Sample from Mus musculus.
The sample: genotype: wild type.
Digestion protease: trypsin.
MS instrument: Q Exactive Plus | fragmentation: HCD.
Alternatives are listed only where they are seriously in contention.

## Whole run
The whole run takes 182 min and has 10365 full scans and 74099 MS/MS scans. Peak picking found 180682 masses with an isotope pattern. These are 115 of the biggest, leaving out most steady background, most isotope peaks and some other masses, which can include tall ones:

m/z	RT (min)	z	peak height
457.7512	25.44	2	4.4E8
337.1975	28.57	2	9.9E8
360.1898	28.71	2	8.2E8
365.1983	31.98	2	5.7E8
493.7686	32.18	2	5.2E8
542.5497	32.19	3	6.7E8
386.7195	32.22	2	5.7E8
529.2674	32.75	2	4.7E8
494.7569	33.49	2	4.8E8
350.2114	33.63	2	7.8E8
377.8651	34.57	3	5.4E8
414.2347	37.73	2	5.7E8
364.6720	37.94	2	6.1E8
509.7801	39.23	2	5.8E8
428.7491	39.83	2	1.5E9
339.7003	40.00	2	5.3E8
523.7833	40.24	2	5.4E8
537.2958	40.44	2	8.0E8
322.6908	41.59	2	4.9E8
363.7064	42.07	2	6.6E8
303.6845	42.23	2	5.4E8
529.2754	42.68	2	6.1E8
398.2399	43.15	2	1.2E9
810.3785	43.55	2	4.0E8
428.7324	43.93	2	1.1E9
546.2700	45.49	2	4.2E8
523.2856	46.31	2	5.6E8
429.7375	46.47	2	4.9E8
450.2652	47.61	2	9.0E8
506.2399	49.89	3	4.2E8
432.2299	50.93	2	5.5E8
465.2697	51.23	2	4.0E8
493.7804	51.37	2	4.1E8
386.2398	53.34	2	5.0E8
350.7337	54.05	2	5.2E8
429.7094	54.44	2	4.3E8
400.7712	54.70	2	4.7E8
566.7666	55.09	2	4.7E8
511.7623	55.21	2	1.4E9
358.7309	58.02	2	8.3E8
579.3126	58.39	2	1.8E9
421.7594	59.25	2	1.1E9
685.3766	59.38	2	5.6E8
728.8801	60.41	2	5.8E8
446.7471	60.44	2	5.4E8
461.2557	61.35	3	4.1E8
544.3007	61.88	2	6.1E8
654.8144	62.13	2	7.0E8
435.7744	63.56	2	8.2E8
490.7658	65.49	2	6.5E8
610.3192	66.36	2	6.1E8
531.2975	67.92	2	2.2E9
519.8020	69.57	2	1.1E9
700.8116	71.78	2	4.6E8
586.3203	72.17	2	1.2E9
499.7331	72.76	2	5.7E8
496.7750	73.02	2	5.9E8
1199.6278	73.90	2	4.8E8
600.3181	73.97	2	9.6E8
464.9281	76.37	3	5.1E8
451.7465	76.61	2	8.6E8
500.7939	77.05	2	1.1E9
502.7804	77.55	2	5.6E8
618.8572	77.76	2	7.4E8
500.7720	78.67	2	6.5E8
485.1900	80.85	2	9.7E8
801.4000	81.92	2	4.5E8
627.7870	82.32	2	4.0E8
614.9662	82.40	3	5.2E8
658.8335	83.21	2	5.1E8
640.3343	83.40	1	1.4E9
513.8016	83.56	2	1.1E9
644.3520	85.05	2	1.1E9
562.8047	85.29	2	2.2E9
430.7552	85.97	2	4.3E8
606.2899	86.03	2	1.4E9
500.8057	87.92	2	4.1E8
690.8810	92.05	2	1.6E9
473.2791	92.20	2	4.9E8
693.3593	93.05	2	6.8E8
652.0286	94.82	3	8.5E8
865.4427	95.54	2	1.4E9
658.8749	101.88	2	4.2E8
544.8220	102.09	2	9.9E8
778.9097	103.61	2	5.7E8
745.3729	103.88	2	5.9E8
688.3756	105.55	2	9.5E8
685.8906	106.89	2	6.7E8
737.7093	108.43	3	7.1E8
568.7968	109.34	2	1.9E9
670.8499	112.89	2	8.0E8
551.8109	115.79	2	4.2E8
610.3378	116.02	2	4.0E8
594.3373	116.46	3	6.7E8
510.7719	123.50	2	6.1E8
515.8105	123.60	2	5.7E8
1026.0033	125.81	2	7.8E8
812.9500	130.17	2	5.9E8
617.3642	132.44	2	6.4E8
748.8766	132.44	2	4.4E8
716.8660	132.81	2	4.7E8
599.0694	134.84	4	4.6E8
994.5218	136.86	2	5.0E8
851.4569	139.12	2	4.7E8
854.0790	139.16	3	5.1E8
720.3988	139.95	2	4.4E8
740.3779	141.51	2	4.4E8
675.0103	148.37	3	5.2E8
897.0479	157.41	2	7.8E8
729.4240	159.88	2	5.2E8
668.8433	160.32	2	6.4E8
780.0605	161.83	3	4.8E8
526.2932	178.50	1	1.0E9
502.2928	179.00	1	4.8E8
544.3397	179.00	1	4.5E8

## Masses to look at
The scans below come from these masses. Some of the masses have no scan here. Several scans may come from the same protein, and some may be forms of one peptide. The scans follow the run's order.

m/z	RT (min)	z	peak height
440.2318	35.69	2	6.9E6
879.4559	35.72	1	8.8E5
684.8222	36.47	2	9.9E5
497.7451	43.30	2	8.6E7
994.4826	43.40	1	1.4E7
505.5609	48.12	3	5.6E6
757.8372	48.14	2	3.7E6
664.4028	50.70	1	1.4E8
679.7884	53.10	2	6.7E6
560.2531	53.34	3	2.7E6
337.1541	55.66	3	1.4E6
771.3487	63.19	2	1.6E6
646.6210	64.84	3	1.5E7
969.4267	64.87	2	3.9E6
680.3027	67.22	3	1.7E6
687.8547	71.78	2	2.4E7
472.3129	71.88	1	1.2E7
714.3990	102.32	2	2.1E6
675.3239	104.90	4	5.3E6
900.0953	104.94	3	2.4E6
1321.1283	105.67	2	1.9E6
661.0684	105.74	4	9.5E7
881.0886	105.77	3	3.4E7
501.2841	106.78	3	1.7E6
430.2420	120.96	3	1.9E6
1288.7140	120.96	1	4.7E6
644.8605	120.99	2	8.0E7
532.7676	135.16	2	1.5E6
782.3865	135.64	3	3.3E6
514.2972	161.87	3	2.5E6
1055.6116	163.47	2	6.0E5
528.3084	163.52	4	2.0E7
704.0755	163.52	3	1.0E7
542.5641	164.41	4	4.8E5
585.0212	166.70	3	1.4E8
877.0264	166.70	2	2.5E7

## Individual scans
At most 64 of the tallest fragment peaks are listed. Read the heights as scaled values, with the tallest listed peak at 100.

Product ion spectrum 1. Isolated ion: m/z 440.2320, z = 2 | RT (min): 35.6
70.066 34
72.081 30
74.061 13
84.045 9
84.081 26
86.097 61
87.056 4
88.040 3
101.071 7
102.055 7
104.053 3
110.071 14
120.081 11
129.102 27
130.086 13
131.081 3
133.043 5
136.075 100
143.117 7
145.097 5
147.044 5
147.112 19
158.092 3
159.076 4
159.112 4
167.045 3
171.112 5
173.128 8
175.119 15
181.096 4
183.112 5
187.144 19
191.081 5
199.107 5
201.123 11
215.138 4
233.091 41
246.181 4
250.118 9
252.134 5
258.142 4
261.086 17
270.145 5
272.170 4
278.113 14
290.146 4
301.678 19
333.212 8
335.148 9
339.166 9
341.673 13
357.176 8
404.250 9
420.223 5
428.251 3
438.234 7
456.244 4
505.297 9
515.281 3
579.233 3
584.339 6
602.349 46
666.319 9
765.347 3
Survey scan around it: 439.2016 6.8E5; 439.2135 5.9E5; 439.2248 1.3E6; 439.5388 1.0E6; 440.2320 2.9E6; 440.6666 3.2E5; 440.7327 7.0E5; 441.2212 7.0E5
Labelled peaks: 70.066 -> immonium P; 72.081 -> immonium V; 74.061 -> immonium T; 84.081 -> immonium K-NH3; 87.056 -> immonium N; 129.102 -> y1-H2O+; 130.086 -> y1-NH3+; 131.081 -> internal-AS-CO; 136.075 -> immonium Y; 147.112 -> y1+; 159.076 -> internal-AS; 171.112 -> internal-PT-CO; 181.096 -> internal-PT-H2O; 199.107 -> internal-PT; 246.181 -> y2+; 250.118 -> a2+; 252.134 -> internal-PTA-H2O; 258.142 -> internal-ASV; 261.086 -> b2-NH3+; 270.145 -> internal-PTA; 278.113 -> b2+; 301.678 -> y6++; 333.212 -> y3+; 357.176 -> internal-PTAS; 404.250 -> y4+; 456.244 -> internal-PTASV; 505.297 -> y5+; 584.339 -> y6-H2O+; 602.349 -> y6+
Possible sequences: {"YNPTASVK": 0.99}

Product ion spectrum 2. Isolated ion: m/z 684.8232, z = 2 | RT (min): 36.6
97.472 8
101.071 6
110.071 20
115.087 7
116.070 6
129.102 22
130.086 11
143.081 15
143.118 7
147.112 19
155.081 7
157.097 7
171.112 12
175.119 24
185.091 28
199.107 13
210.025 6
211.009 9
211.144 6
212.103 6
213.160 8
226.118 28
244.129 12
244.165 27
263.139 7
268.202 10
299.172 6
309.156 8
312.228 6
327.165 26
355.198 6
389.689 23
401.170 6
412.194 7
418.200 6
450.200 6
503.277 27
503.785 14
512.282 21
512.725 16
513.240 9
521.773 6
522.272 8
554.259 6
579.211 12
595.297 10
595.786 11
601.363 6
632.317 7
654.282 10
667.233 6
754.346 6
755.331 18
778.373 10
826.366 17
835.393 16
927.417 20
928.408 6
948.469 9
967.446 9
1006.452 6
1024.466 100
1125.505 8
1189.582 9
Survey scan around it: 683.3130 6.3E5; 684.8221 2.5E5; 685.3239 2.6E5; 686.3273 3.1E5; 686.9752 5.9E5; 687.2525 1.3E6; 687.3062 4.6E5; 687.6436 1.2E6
Labelled peaks: 115.087 -> a2+; 143.081 -> b2+; 175.119 -> y1+; 226.118 -> b3-H2O+; 244.129 -> b3+; 327.165 -> b4-H2O+; 450.200 -> internal-ATYN; 554.259 -> y10-H2O++; 654.282 -> y5+; 755.331 -> y6+; 826.366 -> y7+; 927.417 -> y8+; 1006.452 -> y9-H2O+; 1024.466 -> y9+; 1125.505 -> y10+
Possible sequences: {"AATTPTATYNSDR": 0.99}

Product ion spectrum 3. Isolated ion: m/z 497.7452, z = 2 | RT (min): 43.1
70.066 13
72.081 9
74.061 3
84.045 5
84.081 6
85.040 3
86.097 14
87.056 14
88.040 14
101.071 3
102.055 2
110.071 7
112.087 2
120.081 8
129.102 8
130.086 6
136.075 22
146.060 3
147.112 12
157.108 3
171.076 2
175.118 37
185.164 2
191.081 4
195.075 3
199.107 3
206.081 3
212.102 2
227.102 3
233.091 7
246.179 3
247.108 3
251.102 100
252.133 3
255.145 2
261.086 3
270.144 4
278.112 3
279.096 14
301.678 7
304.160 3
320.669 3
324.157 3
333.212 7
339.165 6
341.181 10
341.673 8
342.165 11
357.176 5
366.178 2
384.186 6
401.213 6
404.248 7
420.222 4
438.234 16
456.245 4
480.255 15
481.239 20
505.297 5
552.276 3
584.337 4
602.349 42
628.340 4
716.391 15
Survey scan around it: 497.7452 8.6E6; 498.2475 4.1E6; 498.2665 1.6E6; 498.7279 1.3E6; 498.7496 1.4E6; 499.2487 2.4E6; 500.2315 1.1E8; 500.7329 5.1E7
Relative to scan 1, this peptide measures about 115.03 Da heavier. The peaks in common include that scan's y1+, y2+, y3+, y4+, y5+, y6+ and y6++.
Labelled peaks: 70.066 -> immonium P; 72.081 -> immonium V; 74.061 -> immonium T; 84.081 -> immonium K-NH3; 87.056 -> immonium N; 88.040 -> a1+; 129.102 -> y1-H2O+; 130.086 -> y1-NH3+; 136.075 -> immonium Y; 147.112 -> y1+; 199.107 -> internal-PT; 212.102 -> internal-NP; 246.179 -> y2+; 251.102 -> a2+; 252.133 -> internal-PTA-H2O; 261.086 -> b2-H2O+; 270.144 -> internal-PTA; 278.112 -> internal-YN; 279.096 -> b2+; 301.678 -> y6++; 333.212 -> y3+; 357.176 -> internal-PTAS; 384.186 -> internal-NPTA; 404.248 -> y4+; 456.245 -> internal-PTASV; 505.297 -> y5+; 584.337 -> y6-H2O+; 602.349 -> y6+; 716.391 -> y7+
Possible sequences: {"DYNPTASVK": 0.99}

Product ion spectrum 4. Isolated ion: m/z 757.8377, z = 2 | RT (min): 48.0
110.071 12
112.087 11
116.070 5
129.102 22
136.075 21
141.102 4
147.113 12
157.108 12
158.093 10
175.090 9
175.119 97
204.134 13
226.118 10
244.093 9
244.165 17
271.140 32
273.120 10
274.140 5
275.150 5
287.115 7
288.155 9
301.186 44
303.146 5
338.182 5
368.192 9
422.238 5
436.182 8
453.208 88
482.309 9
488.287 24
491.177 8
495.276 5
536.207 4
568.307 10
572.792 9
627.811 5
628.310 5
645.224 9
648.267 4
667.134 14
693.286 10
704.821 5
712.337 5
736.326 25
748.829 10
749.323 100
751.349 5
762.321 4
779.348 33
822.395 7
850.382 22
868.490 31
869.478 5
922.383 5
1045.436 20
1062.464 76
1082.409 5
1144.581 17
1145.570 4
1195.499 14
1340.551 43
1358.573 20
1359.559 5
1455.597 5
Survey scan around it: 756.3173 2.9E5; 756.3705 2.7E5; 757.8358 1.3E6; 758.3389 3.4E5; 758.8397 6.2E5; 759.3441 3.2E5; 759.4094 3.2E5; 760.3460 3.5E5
Labelled peaks: 112.087 -> immonium R-NH3; 136.075 -> immonium Y; 157.108 -> y1-H2O+; 158.093 -> y1-NH3+; 175.119 -> y1+; 273.120 -> y2-NH3+; 303.146 -> b2-NH3+; 436.182 -> y3-NH3+; 453.208 -> y3+; 491.177 -> internal-PDYD; 648.267 -> y5-NH3+; 736.326 -> y6+; 748.829 -> parent-H2O++; 749.323 -> parent-NH3++; 751.349 -> a6+; 762.321 -> b6-NH3+; 779.348 -> b6+; 822.395 -> a7+; 850.382 -> b7+; 922.383 -> y8+; 1045.436 -> b9-NH3+; 1062.464 -> b9+; 1082.409 -> y9+; 1195.499 -> y10+; 1340.551 -> b11+; 1358.573 -> y11+
Possible sequences: {"RYIC[+57.0215]GEAPDYDR": 0.99}

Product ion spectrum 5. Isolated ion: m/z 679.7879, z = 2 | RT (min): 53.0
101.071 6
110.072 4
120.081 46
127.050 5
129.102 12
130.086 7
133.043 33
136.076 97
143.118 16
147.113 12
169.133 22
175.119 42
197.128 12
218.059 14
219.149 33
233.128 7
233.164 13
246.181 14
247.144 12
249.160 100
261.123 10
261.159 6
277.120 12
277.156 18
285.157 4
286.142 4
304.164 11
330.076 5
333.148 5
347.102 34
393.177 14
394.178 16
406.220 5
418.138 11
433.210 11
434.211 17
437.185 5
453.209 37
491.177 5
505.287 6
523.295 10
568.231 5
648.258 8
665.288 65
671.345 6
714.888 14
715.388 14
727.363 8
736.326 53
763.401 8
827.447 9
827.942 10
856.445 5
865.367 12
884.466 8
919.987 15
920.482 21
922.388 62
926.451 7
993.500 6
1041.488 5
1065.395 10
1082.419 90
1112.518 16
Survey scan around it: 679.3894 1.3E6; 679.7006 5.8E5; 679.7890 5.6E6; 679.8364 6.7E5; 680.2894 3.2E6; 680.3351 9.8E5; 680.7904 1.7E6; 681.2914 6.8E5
Compared with scan 4, the neutral mass is about 156.10 Da lighter. Recurring here: scan 4's y1+, y3+, y6+, y8+ and y9+.
Labelled peaks: 133.043 -> immonium C(cam); 136.076 -> immonium Y; 175.119 -> y1+; 218.059 -> internal-C[+57.0215]G; 249.160 -> a2+; 277.156 -> b2+; 333.148 -> y5++; 347.102 -> internal-C[+57.0215]GE; 418.138 -> internal-C[+57.0215]GEA; 437.185 -> b3+; 453.209 -> y3+; 491.177 -> internal-PDYD; 568.231 -> y4+; 648.258 -> y5-NH3+; 665.288 -> y5+; 736.326 -> y6+; 865.367 -> y7+; 922.388 -> y8+; 1065.395 -> y9-NH3+; 1082.419 -> y9+
Possible sequences: {"YIC[+57.0215]GEAPDYDR": 0.99}

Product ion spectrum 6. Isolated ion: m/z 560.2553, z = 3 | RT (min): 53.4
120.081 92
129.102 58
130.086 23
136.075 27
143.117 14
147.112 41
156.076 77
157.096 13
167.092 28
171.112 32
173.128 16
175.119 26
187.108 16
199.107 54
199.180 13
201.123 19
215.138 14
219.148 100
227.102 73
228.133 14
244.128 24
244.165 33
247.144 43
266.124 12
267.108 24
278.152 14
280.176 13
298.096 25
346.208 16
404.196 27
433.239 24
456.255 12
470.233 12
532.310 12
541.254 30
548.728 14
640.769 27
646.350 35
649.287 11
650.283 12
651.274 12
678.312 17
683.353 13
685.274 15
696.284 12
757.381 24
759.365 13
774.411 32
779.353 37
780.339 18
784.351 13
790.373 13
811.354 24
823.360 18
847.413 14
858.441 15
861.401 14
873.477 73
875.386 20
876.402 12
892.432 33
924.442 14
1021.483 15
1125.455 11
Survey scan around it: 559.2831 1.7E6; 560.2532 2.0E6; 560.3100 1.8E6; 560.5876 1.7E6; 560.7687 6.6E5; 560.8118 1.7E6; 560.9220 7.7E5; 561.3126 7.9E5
Labelled peaks: 143.117 -> a2+; 156.076 -> y1+; 171.112 -> b2+; 266.124 -> y2-H2O+; 267.108 -> y2-NH3+; 470.233 -> y4+; 548.728 -> y9++; 640.769 -> y11++; 696.284 -> y12-H2O++
Possible sequences: {"LGVEPSHDDC[+57.0215]VSVQH": 0.80}

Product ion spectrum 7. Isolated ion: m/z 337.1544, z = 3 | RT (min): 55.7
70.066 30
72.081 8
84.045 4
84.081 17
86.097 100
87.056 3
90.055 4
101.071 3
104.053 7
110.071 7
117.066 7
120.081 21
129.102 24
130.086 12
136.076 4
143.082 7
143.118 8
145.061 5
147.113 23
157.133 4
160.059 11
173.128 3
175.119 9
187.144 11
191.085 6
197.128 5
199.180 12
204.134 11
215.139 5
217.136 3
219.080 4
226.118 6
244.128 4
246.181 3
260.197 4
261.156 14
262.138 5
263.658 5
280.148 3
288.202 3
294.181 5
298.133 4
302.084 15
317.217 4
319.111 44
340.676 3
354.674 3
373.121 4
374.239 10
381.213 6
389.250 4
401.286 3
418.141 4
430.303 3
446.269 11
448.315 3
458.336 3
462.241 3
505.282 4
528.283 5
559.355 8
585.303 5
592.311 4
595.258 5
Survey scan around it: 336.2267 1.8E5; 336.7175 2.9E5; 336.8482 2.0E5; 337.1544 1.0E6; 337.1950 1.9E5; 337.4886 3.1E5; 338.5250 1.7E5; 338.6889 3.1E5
Labelled peaks: 84.045 -> immonium Q-NH3; 84.081 -> immonium K-NH3; 87.056 -> immonium N; 101.071 -> immonium Q; 129.102 -> y1-H2O+; 130.086 -> y1-NH3+; 147.113 -> y1+; 226.118 -> b2-H2O+; 244.128 -> b2+; 261.156 -> y2+
Possible sequences: {"KDC[+57.0215]TQDNK via the M+1 peak": 0.45, "SENSRSSDK": 0.10}
More than one sequence is compatible with the scan.

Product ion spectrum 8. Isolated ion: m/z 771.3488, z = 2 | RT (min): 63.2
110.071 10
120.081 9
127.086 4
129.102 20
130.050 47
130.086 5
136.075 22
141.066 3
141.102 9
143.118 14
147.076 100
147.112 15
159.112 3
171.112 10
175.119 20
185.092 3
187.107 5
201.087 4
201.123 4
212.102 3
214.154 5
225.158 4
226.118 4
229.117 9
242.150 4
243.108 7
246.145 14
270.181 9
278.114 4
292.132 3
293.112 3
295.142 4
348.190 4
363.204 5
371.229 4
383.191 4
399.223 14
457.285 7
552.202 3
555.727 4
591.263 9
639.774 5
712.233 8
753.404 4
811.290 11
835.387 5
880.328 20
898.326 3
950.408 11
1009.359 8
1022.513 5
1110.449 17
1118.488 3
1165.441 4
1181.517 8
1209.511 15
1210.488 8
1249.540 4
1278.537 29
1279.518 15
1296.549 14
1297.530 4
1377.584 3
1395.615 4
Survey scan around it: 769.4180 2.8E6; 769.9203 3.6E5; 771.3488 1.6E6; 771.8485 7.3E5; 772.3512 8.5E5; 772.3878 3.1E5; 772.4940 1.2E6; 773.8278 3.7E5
Labelled peaks: 110.071 -> immonium H; 130.050 -> y1-NH3+; 143.118 -> a2+; 147.076 -> y1+; 159.112 -> internal-VS-CO; 171.112 -> b2+; 185.092 -> internal-PS; 187.107 -> internal-VS; 229.117 -> y2-NH3+; 246.145 -> y2+; 270.181 -> b3+; 371.229 -> a4+; 383.191 -> internal-GVEP; 399.223 -> b4+; 552.202 -> internal-PSHDD; 555.727 -> b10++; 639.774 -> b12-H2O++; 712.233 -> internal-PSHDDC[+57.0215]; 835.387 -> b8+; 1110.449 -> b10+; 1181.517 -> a11+; 1209.511 -> b11+; 1278.537 -> b12-H2O+; 1296.549 -> b12+; 1395.615 -> b13+
Possible sequences: {"LGVEPSHDDC[+57.0215]VSVQ": 0.99}

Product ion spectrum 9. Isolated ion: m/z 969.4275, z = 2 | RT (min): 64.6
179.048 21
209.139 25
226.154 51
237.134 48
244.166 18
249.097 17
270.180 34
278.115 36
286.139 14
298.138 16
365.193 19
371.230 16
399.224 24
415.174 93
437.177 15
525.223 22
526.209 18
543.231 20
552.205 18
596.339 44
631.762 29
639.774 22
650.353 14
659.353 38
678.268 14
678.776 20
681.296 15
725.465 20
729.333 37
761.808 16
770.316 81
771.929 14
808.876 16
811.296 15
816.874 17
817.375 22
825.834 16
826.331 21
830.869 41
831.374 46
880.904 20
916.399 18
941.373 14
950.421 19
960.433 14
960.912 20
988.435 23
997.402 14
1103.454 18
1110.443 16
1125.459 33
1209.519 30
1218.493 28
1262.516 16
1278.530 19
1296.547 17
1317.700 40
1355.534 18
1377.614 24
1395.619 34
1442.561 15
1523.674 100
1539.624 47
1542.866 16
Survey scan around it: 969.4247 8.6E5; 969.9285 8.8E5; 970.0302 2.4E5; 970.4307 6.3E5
Relative to scan 8, this peptide measures about 396.16 Da heavier. The peaks in common include that scan's b3+, b4+, b10+, b11+, b12+ and b13+. Moved by the same mass: scan 8's y1+ to 543.231 (y4+ here).
Labelled peaks: 179.048 -> y1+; 209.139 -> internal-HV-CO; 237.134 -> internal-HV; 270.180 -> b3+; 278.115 -> y2+; 286.139 -> internal-GVE; 365.193 -> internal-VQH; 371.230 -> a4+; 399.224 -> b4+; 415.174 -> y3+; 437.177 -> internal-PSHD; 525.223 -> y4-H2O+; 526.209 -> y4-NH3+; 543.231 -> y4+; 552.205 -> internal-PSHDD; 639.774 -> b12-H2O++; 678.268 -> y11++; 678.776 -> y11++ iso1; 729.333 -> y6+; 761.808 -> y13-NH3++; 770.316 -> y13++; 817.375 -> b8-H2O+; 825.834 -> y14-H2O++; 826.331 -> y14-NH3++; 830.869 -> b15++; 831.374 -> b15++ iso1; 950.421 -> b9+; 960.433 -> parent-H2O++; 960.912 -> parent-NH3++; 988.435 -> y8+; 1103.454 -> y9+; 1110.443 -> b10+; 1209.519 -> b11+; 1218.493 -> y10+; 1278.530 -> b12-H2O+; 1296.547 -> b12+; 1355.534 -> y11+; 1377.614 -> b13-H2O+; 1395.619 -> b13+; 1442.561 -> y12+; 1523.674 -> b14+; 1539.624 -> y13+
Possible sequences: {"LGVEPSHDDC[+57.0215]VSVQHVC[+57.0215]": 0.99}

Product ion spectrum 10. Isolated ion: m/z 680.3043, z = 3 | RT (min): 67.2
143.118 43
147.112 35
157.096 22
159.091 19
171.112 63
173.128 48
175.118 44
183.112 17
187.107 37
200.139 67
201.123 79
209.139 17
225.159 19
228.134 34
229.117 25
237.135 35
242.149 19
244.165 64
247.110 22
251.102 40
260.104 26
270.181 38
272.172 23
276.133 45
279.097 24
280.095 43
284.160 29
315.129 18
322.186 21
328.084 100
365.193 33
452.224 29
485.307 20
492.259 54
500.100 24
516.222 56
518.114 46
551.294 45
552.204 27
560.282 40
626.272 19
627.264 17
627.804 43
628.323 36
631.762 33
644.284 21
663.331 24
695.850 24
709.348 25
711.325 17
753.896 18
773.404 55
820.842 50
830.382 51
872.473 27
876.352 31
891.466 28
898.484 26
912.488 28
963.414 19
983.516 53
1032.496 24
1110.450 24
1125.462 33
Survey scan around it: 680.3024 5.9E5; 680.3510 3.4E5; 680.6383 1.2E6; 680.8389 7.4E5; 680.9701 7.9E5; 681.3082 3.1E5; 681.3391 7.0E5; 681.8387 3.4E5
Against scan 9, this peptide measures about 101.05 Da heavier. Recurring here: scan 9's b3+ and b10+. Shifted by that mass, divided by the ion's charge: that scan's y1+ to 280.095 (y2+ here), y3+ to 516.222 (y4+ here), y4+ to 644.284 (y5+ here), y6+ to 830.382 (y7+ here), y13++ to 820.842 (y14++ here).
Labelled peaks: 143.118 -> a2+; 171.112 -> b2+; 270.181 -> b3+; 280.095 -> y2+; 365.193 -> internal-VQH; 452.224 -> internal-SVQH; 516.222 -> y4+; 552.204 -> internal-PSHDD; 626.272 -> y5-H2O+; 644.284 -> y5+; 820.842 -> y14++; 830.382 -> y7+; 876.352 -> y15-H2O++; 963.414 -> y17++; 1110.450 -> b10+
Possible sequences: {"LGVEPSHDDC[+57.0215]VSVQHVC[+57.0215]T": 0.99}

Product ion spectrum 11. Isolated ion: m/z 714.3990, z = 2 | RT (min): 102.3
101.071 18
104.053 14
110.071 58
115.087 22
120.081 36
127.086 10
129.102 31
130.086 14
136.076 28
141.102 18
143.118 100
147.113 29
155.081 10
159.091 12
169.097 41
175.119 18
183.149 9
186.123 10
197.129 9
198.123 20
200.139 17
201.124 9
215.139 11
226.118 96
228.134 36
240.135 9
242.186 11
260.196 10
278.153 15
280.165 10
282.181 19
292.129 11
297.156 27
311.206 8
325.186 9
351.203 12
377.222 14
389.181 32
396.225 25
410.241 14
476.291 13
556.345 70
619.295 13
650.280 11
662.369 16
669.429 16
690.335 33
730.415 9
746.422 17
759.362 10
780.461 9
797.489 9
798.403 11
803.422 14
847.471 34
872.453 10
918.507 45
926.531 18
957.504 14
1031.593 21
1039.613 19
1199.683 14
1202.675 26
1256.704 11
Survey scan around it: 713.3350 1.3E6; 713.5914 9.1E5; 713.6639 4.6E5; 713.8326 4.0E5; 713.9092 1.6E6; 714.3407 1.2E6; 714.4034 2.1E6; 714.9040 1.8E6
Labelled peaks: 101.071 -> immonium Q; 129.102 -> y1-H2O+; 130.086 -> y1-NH3+; 136.076 -> immonium Y; 147.113 -> y1+; 198.123 -> a2+; 226.118 -> b2+; 242.186 -> y2-H2O+; 260.196 -> y2+; 282.181 -> internal-LPA; 297.156 -> internal-PAQ; 389.181 -> b3+; 410.241 -> internal-QLPA; 556.345 -> y5+; 669.429 -> y6+; 759.362 -> b6+; 780.461 -> y7-NH3+; 797.489 -> y7+; 872.453 -> b7+; 926.531 -> y8+; 1039.613 -> y9+; 1202.675 -> y10+
Possible sequences: {"PQYLEQLPAQLK": 0.99}

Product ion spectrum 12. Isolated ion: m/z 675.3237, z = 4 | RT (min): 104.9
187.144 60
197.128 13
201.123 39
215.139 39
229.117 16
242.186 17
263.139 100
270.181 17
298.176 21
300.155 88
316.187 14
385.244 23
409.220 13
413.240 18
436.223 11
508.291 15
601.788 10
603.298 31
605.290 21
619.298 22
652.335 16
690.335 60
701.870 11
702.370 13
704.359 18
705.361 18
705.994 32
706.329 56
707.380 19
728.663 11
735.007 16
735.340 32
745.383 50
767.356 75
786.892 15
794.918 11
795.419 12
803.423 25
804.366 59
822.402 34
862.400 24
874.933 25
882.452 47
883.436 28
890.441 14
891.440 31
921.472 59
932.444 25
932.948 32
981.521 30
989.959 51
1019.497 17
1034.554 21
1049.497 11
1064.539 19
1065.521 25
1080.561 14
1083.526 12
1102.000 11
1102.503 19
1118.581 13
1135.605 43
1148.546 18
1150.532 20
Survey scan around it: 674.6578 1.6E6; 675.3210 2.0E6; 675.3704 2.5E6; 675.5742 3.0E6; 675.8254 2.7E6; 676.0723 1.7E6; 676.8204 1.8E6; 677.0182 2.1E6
Labelled peaks: 242.186 -> a3+; 270.181 -> b3+; 409.220 -> y3+; 508.291 -> y4+; 652.335 -> y10++; 701.870 -> y11++; 702.370 -> y11++ iso1; 705.994 -> y17+++; 706.329 -> y17+++ iso1; 735.007 -> y18+++; 735.340 -> y18+++ iso1; 745.383 -> y12++; 767.356 -> y19+++; 794.918 -> y13++; 795.419 -> y13++ iso1; 862.400 -> y22+++; 874.933 -> y14++; 882.452 -> y7+; 932.444 -> y15++; 932.948 -> y15++ iso1; 981.521 -> y8+; 989.959 -> y16++; 1102.000 -> y18++; 1102.503 -> y18++ iso1; 1150.532 -> y19++
Possible sequences: {"LGVEPSHDDC[+57.0215]VSVQH[+57.0215]VC[+57.0215]TIVSFR": 0.55}

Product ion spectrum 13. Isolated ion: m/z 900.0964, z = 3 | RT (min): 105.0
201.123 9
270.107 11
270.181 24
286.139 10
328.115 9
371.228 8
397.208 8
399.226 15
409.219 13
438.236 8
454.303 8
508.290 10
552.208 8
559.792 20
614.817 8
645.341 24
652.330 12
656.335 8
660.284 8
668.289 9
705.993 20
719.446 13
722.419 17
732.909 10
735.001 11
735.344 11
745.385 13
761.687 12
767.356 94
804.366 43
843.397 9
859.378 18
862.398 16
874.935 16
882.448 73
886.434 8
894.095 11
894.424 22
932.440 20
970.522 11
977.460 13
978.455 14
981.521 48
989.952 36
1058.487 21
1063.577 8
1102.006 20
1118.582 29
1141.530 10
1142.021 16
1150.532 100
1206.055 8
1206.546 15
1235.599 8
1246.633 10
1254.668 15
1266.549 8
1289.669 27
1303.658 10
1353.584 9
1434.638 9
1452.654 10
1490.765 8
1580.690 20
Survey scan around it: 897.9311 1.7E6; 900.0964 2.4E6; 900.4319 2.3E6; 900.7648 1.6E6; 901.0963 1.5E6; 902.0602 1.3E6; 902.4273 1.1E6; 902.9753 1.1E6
Labelled peaks: 270.181 -> b3+; 286.139 -> internal-GVE; 371.228 -> a4+; 399.226 -> b4+; 409.219 -> y3+; 508.290 -> y4+; 559.792 -> y9++; 614.817 -> y10-H2O++; 668.289 -> b12-H2O++; 722.419 -> y6+; 843.397 -> y21+++; 859.378 -> b15++; 862.398 -> y22+++; 882.448 -> y7+; 894.095 -> parent-H2O+++; 894.424 -> parent-NH3+++; 932.440 -> y15++; 981.521 -> y8+; 989.952 -> y16++; 1058.487 -> y17++; 1102.006 -> y18++; 1118.582 -> y9+; 1141.530 -> y19-H2O++; 1142.021 -> y19-NH3++; 1150.532 -> y19++; 1206.055 -> y20-H2O++; 1206.546 -> y20-NH3++; 1246.633 -> y10+; 1266.549 -> b11+; 1353.584 -> b12+; 1434.638 -> b13-H2O+; 1452.654 -> b13+; 1580.690 -> b14+
Possible sequences: {"LGVEPSHDD[+57.0215]C[+57.0215]VSVQHVC[+57.0215]TIVSFR": 0.35, "LGVEPSH[+57.0215]DDC[+57.0215]VSVQHVC[+57.0215]TIVSFR": 0.05}
Localization is not certain.

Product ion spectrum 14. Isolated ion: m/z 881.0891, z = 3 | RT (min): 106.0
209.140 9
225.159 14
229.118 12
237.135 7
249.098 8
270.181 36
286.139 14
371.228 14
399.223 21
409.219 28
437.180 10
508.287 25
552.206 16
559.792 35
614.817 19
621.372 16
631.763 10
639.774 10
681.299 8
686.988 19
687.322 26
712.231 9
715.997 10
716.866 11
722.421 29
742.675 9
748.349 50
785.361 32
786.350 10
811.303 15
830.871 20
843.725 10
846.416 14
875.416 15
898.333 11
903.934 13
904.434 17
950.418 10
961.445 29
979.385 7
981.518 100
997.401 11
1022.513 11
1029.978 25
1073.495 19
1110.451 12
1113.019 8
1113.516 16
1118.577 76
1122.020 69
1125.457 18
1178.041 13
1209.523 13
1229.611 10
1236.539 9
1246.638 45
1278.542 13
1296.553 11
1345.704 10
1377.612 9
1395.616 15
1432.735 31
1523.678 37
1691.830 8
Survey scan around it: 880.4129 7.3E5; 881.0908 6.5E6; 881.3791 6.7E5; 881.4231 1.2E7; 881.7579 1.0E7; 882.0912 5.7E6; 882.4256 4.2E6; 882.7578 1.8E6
Compared with scan 10, the neutral mass is about 602.35 Da heavier. Recurring here: scan 10's b3+ and b10+. Moved by the same mass, divided by the ion's charge: scan 10's y4+ to 1118.577 (y9+ here), y5+ to 1246.638 (y10+ here), y7+ to 1432.735 (y12+ here), y14++ to 1122.020 (y19++ here).
Labelled peaks: 209.140 -> internal-HV-CO; 229.118 -> internal-VE; 237.135 -> internal-HV; 270.181 -> b3+; 286.139 -> internal-GVE; 371.228 -> a4+; 399.223 -> b4+; 409.219 -> y3+; 437.180 -> internal-PSHD; 508.287 -> y4+; 552.206 -> internal-PSHDD; 559.792 -> y9++; 614.817 -> y10-H2O++; 621.372 -> y5+; 639.774 -> b12-H2O++; 712.231 -> internal-PSHDDC[+57.0215]; 716.866 -> y12++; 722.421 -> y6+; 830.871 -> b15++; 846.416 -> y14++; 875.416 -> parent-NH3+++; 903.934 -> y15++; 904.434 -> y15++ iso1; 950.418 -> b9+; 961.445 -> y16++; 981.518 -> y8+; 1029.978 -> y17++; 1073.495 -> y18++; 1110.451 -> b10+; 1113.019 -> y19-H2O++; 1113.516 -> y19-NH3++; 1118.577 -> y9+; 1122.020 -> y19++; 1209.523 -> b11+; 1229.611 -> y10-NH3+; 1246.638 -> y10+; 1278.542 -> b12-H2O+; 1296.553 -> b12+; 1345.704 -> y11+; 1377.612 -> b13-H2O+; 1395.616 -> b13+; 1432.735 -> y12+; 1523.678 -> b14+; 1691.830 -> y14+
Possible sequences: {"LGVEPSHDDC[+57.0215]VSVQHVC[+57.0215]TIVSFR": 0.99}

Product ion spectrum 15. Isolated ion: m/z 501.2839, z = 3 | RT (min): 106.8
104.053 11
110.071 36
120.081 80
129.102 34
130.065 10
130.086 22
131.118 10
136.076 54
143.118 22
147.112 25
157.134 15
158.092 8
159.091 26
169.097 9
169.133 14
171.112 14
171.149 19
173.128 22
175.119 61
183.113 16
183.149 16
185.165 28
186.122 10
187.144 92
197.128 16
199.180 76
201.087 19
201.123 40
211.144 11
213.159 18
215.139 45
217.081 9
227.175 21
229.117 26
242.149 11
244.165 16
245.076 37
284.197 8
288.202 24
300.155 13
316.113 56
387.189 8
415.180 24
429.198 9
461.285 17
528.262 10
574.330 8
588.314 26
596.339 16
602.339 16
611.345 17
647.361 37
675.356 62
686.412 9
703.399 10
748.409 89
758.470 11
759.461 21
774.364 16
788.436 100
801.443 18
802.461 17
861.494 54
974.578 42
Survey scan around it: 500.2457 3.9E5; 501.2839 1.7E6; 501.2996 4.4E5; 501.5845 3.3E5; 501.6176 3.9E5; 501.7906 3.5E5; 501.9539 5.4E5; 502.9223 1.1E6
Labelled peaks: 158.092 -> y1-NH3+; 159.091 -> immonium W; 175.119 -> y1+; 201.123 -> a2+; 229.117 -> b2+; 284.197 -> internal-AVL; 300.155 -> internal-EAV; 316.113 -> internal-DEA; 415.180 -> internal-DEAV; 429.198 -> b4+; 461.285 -> y3+; 528.262 -> b5+; 647.361 -> y4+; 748.409 -> y5+; 861.494 -> y6+; 974.578 -> y7+
Possible sequences: {"IDEAVLITWTK[+57.0215]R": 0.75}

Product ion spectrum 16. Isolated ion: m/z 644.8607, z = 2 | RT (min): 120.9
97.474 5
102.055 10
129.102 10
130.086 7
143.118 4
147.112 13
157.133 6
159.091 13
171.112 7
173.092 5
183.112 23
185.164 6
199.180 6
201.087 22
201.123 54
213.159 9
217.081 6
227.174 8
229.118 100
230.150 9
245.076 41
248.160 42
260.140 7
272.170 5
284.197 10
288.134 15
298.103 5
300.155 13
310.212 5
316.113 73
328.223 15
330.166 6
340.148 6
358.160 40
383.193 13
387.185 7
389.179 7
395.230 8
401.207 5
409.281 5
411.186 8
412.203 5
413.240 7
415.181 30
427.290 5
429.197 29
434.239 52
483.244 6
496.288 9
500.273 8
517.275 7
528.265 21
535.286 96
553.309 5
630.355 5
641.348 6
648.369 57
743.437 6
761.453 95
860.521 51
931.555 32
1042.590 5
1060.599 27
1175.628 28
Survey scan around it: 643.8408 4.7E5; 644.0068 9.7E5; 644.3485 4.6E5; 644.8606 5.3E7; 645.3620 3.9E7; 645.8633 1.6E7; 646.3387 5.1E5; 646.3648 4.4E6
Labelled peaks: 102.055 -> immonium E; 129.102 -> y1-H2O+; 130.086 -> y1-NH3+; 143.118 -> internal-AV-CO; 147.112 -> y1+; 159.091 -> immonium W; 171.112 -> internal-AV; 173.092 -> internal-EA-CO; 185.164 -> internal-VL-CO; 199.180 -> internal-LI-CO; 201.087 -> internal-EA; 201.123 -> a2+; 213.159 -> internal-VL; 217.081 -> internal-DE-CO; 227.174 -> internal-LI; 229.118 -> b2+; 230.150 -> y2-H2O+; 245.076 -> internal-DE; 248.160 -> y2+; 260.140 -> internal-TW-CO; 284.197 -> internal-AVL; 288.134 -> internal-TW; 298.103 -> internal-DEA-H2O; 300.155 -> internal-EAV; 310.212 -> internal-LIT-H2O; 316.113 -> internal-DEA; 328.223 -> internal-LIT; 330.166 -> a3+; 340.148 -> b3-H2O+; 358.160 -> b3+; 389.179 -> internal-TWT; 411.186 -> b4-H2O+; 413.240 -> internal-EAVL; 415.181 -> internal-DEAV; 427.290 -> internal-VLIT; 429.197 -> b4+; 434.239 -> y3+; 500.273 -> a5+; 517.275 -> y4-H2O+; 528.265 -> b5+; 535.286 -> y4+; 630.355 -> y5-H2O+; 641.348 -> b6+; 648.369 -> y5+; 743.437 -> y6-H2O+; 761.453 -> y6+; 860.521 -> y7+; 931.555 -> y8+; 1042.590 -> y9-H2O+; 1060.599 -> y9+; 1175.628 -> y10+
Possible sequences: {"IDEAVLITWTK": 0.99}

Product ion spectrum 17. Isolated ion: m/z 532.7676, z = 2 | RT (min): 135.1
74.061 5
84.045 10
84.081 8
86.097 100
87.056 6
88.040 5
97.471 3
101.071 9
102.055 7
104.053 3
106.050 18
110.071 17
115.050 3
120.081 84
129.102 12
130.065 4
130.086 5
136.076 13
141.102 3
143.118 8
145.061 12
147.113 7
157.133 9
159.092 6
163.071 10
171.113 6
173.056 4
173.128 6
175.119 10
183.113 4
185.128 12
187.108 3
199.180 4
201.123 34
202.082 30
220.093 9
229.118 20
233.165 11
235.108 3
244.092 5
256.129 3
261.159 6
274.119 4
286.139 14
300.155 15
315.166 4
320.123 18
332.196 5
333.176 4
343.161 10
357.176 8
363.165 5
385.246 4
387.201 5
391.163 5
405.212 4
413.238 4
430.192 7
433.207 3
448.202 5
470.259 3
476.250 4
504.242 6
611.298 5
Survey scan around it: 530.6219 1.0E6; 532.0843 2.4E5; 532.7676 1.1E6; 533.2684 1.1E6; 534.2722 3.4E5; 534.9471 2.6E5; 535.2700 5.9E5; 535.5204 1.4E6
Labelled peaks: 86.097 -> immonium L/I; 87.056 -> internal-GG-CO; 88.040 -> y1-H2O+; 106.050 -> y1+; 115.050 -> internal-GG; 120.081 -> immonium F; 143.118 -> internal-LG-CO; 145.061 -> a2+; 157.133 -> internal-IA-CO; 163.071 -> y2+; 171.113 -> internal-LG; 173.056 -> b2+; 185.128 -> internal-IA; 201.123 -> internal-LD-CO; 202.082 -> y3-H2O+; 220.093 -> y3+; 229.118 -> internal-LD; 233.165 -> internal-FI-CO; 261.159 -> internal-FI; 286.139 -> internal-DLG; 300.155 -> internal-ALD; 315.166 -> y4-H2O+; 320.123 -> b3+; 332.196 -> internal-FIA; 333.176 -> y4+; 343.161 -> internal-DLGG; 405.212 -> a4+; 413.238 -> internal-IALD; 430.192 -> y5-H2O+; 433.207 -> b4+; 448.202 -> y5+; 476.250 -> a5+; 504.242 -> b5+
Possible sequences: {"GDFIALDLGGS": 0.99}

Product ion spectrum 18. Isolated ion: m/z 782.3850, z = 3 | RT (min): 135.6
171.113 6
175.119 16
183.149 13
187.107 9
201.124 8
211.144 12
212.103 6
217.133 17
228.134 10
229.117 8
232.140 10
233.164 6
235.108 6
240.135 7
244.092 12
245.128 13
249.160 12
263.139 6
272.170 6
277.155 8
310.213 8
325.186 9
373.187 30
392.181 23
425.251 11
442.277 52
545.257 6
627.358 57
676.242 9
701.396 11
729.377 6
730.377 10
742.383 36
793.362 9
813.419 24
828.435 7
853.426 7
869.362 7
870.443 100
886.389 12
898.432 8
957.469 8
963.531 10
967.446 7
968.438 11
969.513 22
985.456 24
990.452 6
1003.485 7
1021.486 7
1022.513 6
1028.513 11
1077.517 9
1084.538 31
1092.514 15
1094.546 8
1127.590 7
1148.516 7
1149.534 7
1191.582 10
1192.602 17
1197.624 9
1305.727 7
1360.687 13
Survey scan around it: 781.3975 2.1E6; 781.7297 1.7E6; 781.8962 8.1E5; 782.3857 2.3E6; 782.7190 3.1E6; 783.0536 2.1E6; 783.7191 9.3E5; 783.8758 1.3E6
Labelled peaks: 171.113 -> internal-LG; 175.119 -> y1+; 183.149 -> internal-PL-CO; 201.124 -> internal-LD-CO; 211.144 -> internal-PL; 212.103 -> internal-NP; 228.134 -> internal-VGA; 229.117 -> internal-LD; 232.140 -> y2+; 244.092 -> b3+; 263.139 -> internal-VY; 277.155 -> y5-NH3++; 310.213 -> internal-PLV; 325.186 -> internal-NPL; 392.181 -> internal-YLD; 425.251 -> y4-NH3+; 442.277 -> y4+; 627.358 -> y6+; 730.377 -> y14++; 742.383 -> y7+; 813.419 -> y8+; 869.362 -> b10-NH3+; 870.443 -> y9+; 886.389 -> b10+; 957.469 -> a11+; 967.446 -> b11-H2O+; 968.438 -> b11-NH3+; 969.513 -> y10+; 985.456 -> b11+; 1084.538 -> y11+; 1148.516 -> b12+; 1197.624 -> y12+; 1360.687 -> y13+
Possible sequences: {"GAN[+0.9840]SSSGNPLVYLDVGADGQPLGR": 0.85, "GANSSSGN[+0.9840]PLVYLDVGADGQPLGR": 0.10}
Localization is not certain.

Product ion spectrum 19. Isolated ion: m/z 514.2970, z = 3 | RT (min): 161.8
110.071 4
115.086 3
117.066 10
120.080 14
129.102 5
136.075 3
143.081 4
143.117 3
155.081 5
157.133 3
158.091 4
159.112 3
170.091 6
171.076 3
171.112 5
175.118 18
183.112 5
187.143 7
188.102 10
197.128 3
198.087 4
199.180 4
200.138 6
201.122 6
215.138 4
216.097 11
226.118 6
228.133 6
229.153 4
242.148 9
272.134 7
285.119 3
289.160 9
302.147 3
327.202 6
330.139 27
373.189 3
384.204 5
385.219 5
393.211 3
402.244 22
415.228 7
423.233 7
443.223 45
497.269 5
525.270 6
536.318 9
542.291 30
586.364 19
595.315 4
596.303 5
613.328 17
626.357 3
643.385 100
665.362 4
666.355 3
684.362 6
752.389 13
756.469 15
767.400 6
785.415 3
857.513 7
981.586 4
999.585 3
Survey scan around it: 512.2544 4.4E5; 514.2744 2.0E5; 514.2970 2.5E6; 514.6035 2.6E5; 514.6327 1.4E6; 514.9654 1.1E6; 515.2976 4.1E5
Labelled peaks: 115.086 -> internal-AA-CO; 117.066 -> a1+; 143.081 -> internal-AA; 143.117 -> internal-VA-CO; 158.091 -> y1-NH3+; 171.112 -> internal-VA; 175.118 -> y1+; 187.143 -> internal-TL-CO; 188.102 -> a2+; 197.128 -> internal-TL-H2O; 198.087 -> b2-H2O+; 200.138 -> internal-NL-CO; 215.138 -> internal-TL; 216.097 -> b2+; 228.133 -> internal-NL; 242.148 -> internal-VAA; 272.134 -> y2-NH3+; 289.160 -> y2+; 302.147 -> a3+; 327.202 -> internal-NLV; 330.139 -> b3+; 385.219 -> y3-NH3+; 402.244 -> y3+; 415.228 -> a4+; 443.223 -> b4+; 542.291 -> b5+; 586.364 -> y5+; 595.315 -> b6-H2O+; 596.303 -> b6-NH3+; 613.328 -> b6+; 626.357 -> y6-NH3+; 643.385 -> y6+; 666.355 -> b7-H2O+; 684.362 -> b7+; 756.469 -> y7+; 767.400 -> b8-H2O+; 785.415 -> b8+; 857.513 -> y8+; 981.586 -> y10-H2O+; 999.585 -> y10+
Possible sequences: {"[+57.0215]-SANLVAATLGAILNR": 0.75}

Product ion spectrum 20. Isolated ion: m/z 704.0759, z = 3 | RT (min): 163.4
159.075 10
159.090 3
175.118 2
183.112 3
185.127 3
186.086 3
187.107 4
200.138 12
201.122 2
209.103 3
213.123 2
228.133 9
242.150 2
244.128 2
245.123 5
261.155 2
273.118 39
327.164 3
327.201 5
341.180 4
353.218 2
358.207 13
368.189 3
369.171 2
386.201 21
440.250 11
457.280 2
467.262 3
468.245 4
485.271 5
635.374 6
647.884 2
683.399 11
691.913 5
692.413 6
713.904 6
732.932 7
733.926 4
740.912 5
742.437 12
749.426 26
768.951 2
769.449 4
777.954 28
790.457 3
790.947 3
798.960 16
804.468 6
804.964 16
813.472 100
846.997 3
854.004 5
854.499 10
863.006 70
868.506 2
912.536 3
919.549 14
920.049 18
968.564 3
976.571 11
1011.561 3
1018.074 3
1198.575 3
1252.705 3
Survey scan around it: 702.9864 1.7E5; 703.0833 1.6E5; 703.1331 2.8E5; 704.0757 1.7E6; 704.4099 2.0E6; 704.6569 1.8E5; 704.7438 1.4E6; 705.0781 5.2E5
Labelled peaks: 159.075 -> b2+; 185.127 -> internal-AI; 186.086 -> internal-AN; 200.138 -> internal-NL-CO; 228.133 -> internal-NL; 242.150 -> internal-VAA; 244.128 -> y2-NH3+; 245.123 -> a3+; 261.155 -> y2+; 273.118 -> b3+; 327.201 -> internal-NLV; 358.207 -> a4+; 368.189 -> b4-H2O+; 369.171 -> b4-NH3+; 386.201 -> b4+; 467.262 -> b5-H2O+; 468.245 -> b5-NH3+; 485.271 -> b5+; 635.374 -> y11++; 683.399 -> y12-NH3++; 691.913 -> y12++; 692.413 -> y12++ iso1; 733.926 -> y13-NH3++; 742.437 -> y13++; 768.951 -> y14-H2O++; 769.449 -> y14-H2O++ iso1; 777.954 -> y14++; 804.468 -> y15-H2O++; 804.964 -> y15-NH3++; 813.472 -> y15++; 854.004 -> y16-H2O++; 854.499 -> y16-NH3++; 863.006 -> y16++; 919.549 -> y17++; 920.049 -> y17++ iso1; 976.571 -> y18++; 1011.561 -> y8-NH3+; 1252.705 -> y11-NH3+
Possible sequences: {"SANLVAATLGAILNRLRDNK": 0.90}

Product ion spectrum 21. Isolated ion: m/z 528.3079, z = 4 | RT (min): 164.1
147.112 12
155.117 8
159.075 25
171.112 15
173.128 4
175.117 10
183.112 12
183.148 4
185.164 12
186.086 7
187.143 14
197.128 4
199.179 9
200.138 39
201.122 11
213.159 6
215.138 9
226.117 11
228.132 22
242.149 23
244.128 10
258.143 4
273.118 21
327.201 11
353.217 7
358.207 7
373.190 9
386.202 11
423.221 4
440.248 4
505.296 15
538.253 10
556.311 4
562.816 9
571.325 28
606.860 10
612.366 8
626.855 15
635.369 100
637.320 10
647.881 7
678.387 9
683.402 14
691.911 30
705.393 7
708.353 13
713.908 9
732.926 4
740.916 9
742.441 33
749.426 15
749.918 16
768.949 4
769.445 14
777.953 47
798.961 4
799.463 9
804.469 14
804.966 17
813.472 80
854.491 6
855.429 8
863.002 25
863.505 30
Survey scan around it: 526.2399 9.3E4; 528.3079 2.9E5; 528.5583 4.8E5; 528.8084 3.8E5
The same neutral mass as scan 20, at another charge. The peaks in common include scan 20's b3+, b4+, y11++, y12++, y13++, y14++, y15++ and y16++.
Labelled peaks: 147.112 -> y1+; 159.075 -> b2+; 171.112 -> internal-VA; 185.164 -> internal-LV-CO; 186.086 -> internal-AN; 187.143 -> internal-TL-CO; 197.128 -> internal-TL-H2O; 200.138 -> internal-NL-CO; 213.159 -> internal-LV; 215.138 -> internal-TL; 228.132 -> internal-NL; 242.149 -> internal-VAA; 244.128 -> y2-NH3+; 273.118 -> b3+; 327.201 -> internal-NLV; 358.207 -> a4+; 386.202 -> b4+; 556.311 -> b6+; 606.860 -> y10++; 626.855 -> y11-NH3++; 635.369 -> y11++; 683.402 -> y12-NH3++; 691.911 -> y12++; 742.441 -> y13++; 768.949 -> y14-H2O++; 769.445 -> y14-NH3++; 777.953 -> y14++; 804.469 -> y15-H2O++; 804.966 -> y15-NH3++; 813.472 -> y15++; 854.491 -> y16-NH3++; 863.002 -> y16++; 863.505 -> y16++ iso1
Possible sequences: {"SANLVAATLGAILNRLRDNK": 0.99}

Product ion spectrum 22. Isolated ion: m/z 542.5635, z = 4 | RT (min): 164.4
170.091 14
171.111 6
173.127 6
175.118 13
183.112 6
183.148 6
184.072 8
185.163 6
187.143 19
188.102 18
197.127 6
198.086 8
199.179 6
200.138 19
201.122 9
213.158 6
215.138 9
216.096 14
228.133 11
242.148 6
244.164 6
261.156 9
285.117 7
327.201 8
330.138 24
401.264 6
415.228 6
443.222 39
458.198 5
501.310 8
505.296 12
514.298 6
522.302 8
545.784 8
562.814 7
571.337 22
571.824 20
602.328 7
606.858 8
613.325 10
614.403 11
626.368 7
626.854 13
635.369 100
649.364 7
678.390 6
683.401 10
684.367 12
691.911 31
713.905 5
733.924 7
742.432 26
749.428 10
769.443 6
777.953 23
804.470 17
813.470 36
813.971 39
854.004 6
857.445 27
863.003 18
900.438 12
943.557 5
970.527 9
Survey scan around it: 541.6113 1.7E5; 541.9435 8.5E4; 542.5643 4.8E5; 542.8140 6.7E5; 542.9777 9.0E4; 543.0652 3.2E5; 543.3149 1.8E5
Compared with scan 20, this peptide measures about 57.02 Da heavier. The peaks in common include that scan's y2+, y11++, y12++, y13++, y14++, y15++ and y16++. Moved by the same mass: that scan's b2+ to 216.096, b3+ to 330.138, b4+ to 443.222.
Labelled peaks: 171.111 -> internal-VA; 185.163 -> internal-LV-CO; 187.143 -> internal-TL-CO; 188.102 -> a2+; 197.127 -> internal-TL-H2O; 198.086 -> b2-H2O+; 200.138 -> internal-NL-CO; 213.158 -> internal-LV; 215.138 -> internal-TL; 216.096 -> b2+; 228.133 -> internal-NL; 242.148 -> internal-VAA; 261.156 -> y2+; 327.201 -> internal-NLV; 330.138 -> b3+; 415.228 -> a4+; 443.222 -> b4+; 571.337 -> y9++; 606.858 -> y10++; 613.325 -> b6+; 626.368 -> y11-H2O++; 626.854 -> y11-NH3++; 635.369 -> y11++; 683.401 -> y12-NH3++; 684.367 -> b7+; 691.911 -> y12++; 733.924 -> y13-NH3++; 742.432 -> y13++; 769.443 -> y14-NH3++; 777.953 -> y14++; 804.470 -> y15-H2O++; 813.470 -> y15++; 813.971 -> y15++ iso1; 854.004 -> y16-H2O++; 863.003 -> y16++
Possible sequences: {"[+57.0215]-SANLVAATLGAILNRLRDNK": 0.75}

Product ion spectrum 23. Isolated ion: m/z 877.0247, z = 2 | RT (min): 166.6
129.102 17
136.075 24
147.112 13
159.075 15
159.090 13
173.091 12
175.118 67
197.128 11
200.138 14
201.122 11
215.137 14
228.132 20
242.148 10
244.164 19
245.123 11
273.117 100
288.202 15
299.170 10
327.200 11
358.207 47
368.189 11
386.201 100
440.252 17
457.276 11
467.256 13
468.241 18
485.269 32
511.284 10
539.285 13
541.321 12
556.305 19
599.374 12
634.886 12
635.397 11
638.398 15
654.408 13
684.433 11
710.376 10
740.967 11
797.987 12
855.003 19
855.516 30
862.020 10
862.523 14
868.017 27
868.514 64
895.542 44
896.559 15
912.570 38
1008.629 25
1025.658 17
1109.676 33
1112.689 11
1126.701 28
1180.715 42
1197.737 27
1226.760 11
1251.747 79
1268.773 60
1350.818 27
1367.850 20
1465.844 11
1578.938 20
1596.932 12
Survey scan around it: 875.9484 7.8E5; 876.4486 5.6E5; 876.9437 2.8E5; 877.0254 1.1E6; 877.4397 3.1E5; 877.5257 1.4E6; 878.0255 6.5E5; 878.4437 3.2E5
Relative to scan 21, this peptide measures about 357.17 Da lighter. Recurring here: that scan's b2+, b3+, b4+ and b6+. Shifted by that mass, divided by the ion's charge: scan 21's y14++ to 599.374 (y11++ here), y15++ to 634.886 (y12++ here).
Labelled peaks: 159.075 -> b2+; 173.091 -> internal-AT; 175.118 -> y1+; 197.128 -> internal-TL-H2O; 200.138 -> internal-NL-CO; 215.137 -> internal-TL; 228.132 -> internal-NL; 242.148 -> internal-VAA; 245.123 -> a3+; 273.117 -> b3+; 288.202 -> y2+; 299.170 -> internal-ANL; 327.200 -> internal-NLV; 358.207 -> a4+; 368.189 -> b4-H2O+; 386.201 -> b4+; 457.276 -> a5+; 467.256 -> b5-H2O+; 468.241 -> b5-NH3+; 485.269 -> b5+; 539.285 -> b6-NH3+; 541.321 -> y4-NH3+; 556.305 -> b6+; 599.374 -> y11++; 634.886 -> y12++; 654.408 -> y5-NH3+; 710.376 -> b8-H2O+; 740.967 -> y14++; 797.987 -> y15++; 868.017 -> parent-H2O++; 868.514 -> parent-NH3++; 895.542 -> y8-NH3+; 912.570 -> y8+; 1008.629 -> y9-NH3+; 1025.658 -> y9+; 1109.676 -> y10-NH3+; 1126.701 -> y10+; 1180.715 -> y11-NH3+; 1197.737 -> y11+; 1251.747 -> y12-NH3+; 1268.773 -> y12+; 1350.818 -> y13-NH3+; 1367.850 -> y13+; 1465.844 -> b15+; 1578.938 -> b16+
Possible sequences: {"SANLVAATLGAILNRLR": 0.99}

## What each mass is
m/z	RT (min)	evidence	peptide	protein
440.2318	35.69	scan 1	YNPTASVK	Hk1
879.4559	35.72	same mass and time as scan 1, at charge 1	YNPTASVK	Hk1
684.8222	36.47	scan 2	AATTPTATYNSDR	Cacng2
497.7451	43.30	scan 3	DYNPTASVK	Hk1
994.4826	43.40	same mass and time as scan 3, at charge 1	DYNPTASVK	Hk1
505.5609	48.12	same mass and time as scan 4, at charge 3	RYIC[+57.0215]GEAPDYDR	Gstm5
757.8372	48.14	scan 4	RYIC[+57.0215]GEAPDYDR	Gstm5
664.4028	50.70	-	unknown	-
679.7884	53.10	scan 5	YIC[+57.0215]GEAPDYDR	Gstm5
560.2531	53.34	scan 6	LGVEPSHDDC[+57.0215]VSVQH (uncertain)	Hk1, if the peptide is right
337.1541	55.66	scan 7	KDC[+57.0215]TQDNK via the M+1 peak (only a guess)	Ptk2b, if the peptide is right
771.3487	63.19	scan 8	LGVEPSHDDC[+57.0215]VSVQ	Hk1
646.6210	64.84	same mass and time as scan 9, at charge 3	LGVEPSHDDC[+57.0215]VSVQHVC[+57.0215]	Hk1
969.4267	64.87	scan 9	LGVEPSHDDC[+57.0215]VSVQHVC[+57.0215]	Hk1
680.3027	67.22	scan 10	LGVEPSHDDC[+57.0215]VSVQHVC[+57.0215]T	Hk1
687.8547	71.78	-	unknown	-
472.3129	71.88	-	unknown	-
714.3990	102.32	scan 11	PQYLEQLPAQLK	Gstm5
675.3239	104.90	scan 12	LGVEPSHDDC[+57.0215]VSVQH[+57.0215]VC[+57.0215]TIVSFR (uncertain)	Hk1, if the peptide is right
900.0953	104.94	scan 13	LGVEPSHDD[+57.0215]C[+57.0215]VSVQHVC[+57.0215]TIVSFR (only a guess)	Hk1, if the peptide is right
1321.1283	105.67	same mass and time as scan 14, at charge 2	LGVEPSHDDC[+57.0215]VSVQHVC[+57.0215]TIVSFR	Hk1
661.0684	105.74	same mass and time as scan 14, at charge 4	LGVEPSHDDC[+57.0215]VSVQHVC[+57.0215]TIVSFR	Hk1
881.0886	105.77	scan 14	LGVEPSHDDC[+57.0215]VSVQHVC[+57.0215]TIVSFR	Hk1
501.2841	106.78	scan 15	IDEAVLITWTK[+57.0215]R (uncertain)	Hk1, if the peptide is right
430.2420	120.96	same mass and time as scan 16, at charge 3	IDEAVLITWTK	Hk1
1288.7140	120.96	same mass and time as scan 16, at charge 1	IDEAVLITWTK	Hk1
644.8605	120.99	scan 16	IDEAVLITWTK	Hk1
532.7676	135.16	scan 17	GDFIALDLGGS	Hk1
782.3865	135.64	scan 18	GAN[+0.9840]SSSGNPLVYLDVGADGQPLGR (site uncertain)	Ppif
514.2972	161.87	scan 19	[+57.0215]-SANLVAATLGAILNR (uncertain)	Hk1, if the peptide is right
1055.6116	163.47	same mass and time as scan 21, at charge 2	SANLVAATLGAILNRLRDNK	Hk1
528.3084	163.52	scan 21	SANLVAATLGAILNRLRDNK	Hk1
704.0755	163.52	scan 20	SANLVAATLGAILNRLRDNK	Hk1
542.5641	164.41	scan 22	[+57.0215]-SANLVAATLGAILNRLRDNK (uncertain)	Hk1, if the peptide is right
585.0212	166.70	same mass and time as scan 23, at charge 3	SANLVAATLGAILNRLR	Hk1
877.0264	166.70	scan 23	SANLVAATLGAILNRLR	Hk1

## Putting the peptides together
- Scans 1, 3, 8, 9, 10, 14, 16, 17, 20, 21 and 23: 10 peptides of Hexokinase-1 (Hk1, P17710). These scans cover residues 110-118, 134-144, 219-229 and 415-457 of its 974 residues. Scans 6, 12, 13, 15, 19 and 22 may belong here too.
- Scans 4, 5 and 11: 3 peptides of Glutathione S-transferase Mu 5 (Gstm5, P48774). These scans cover residues 35-46 and 128-139 of its 224 residues.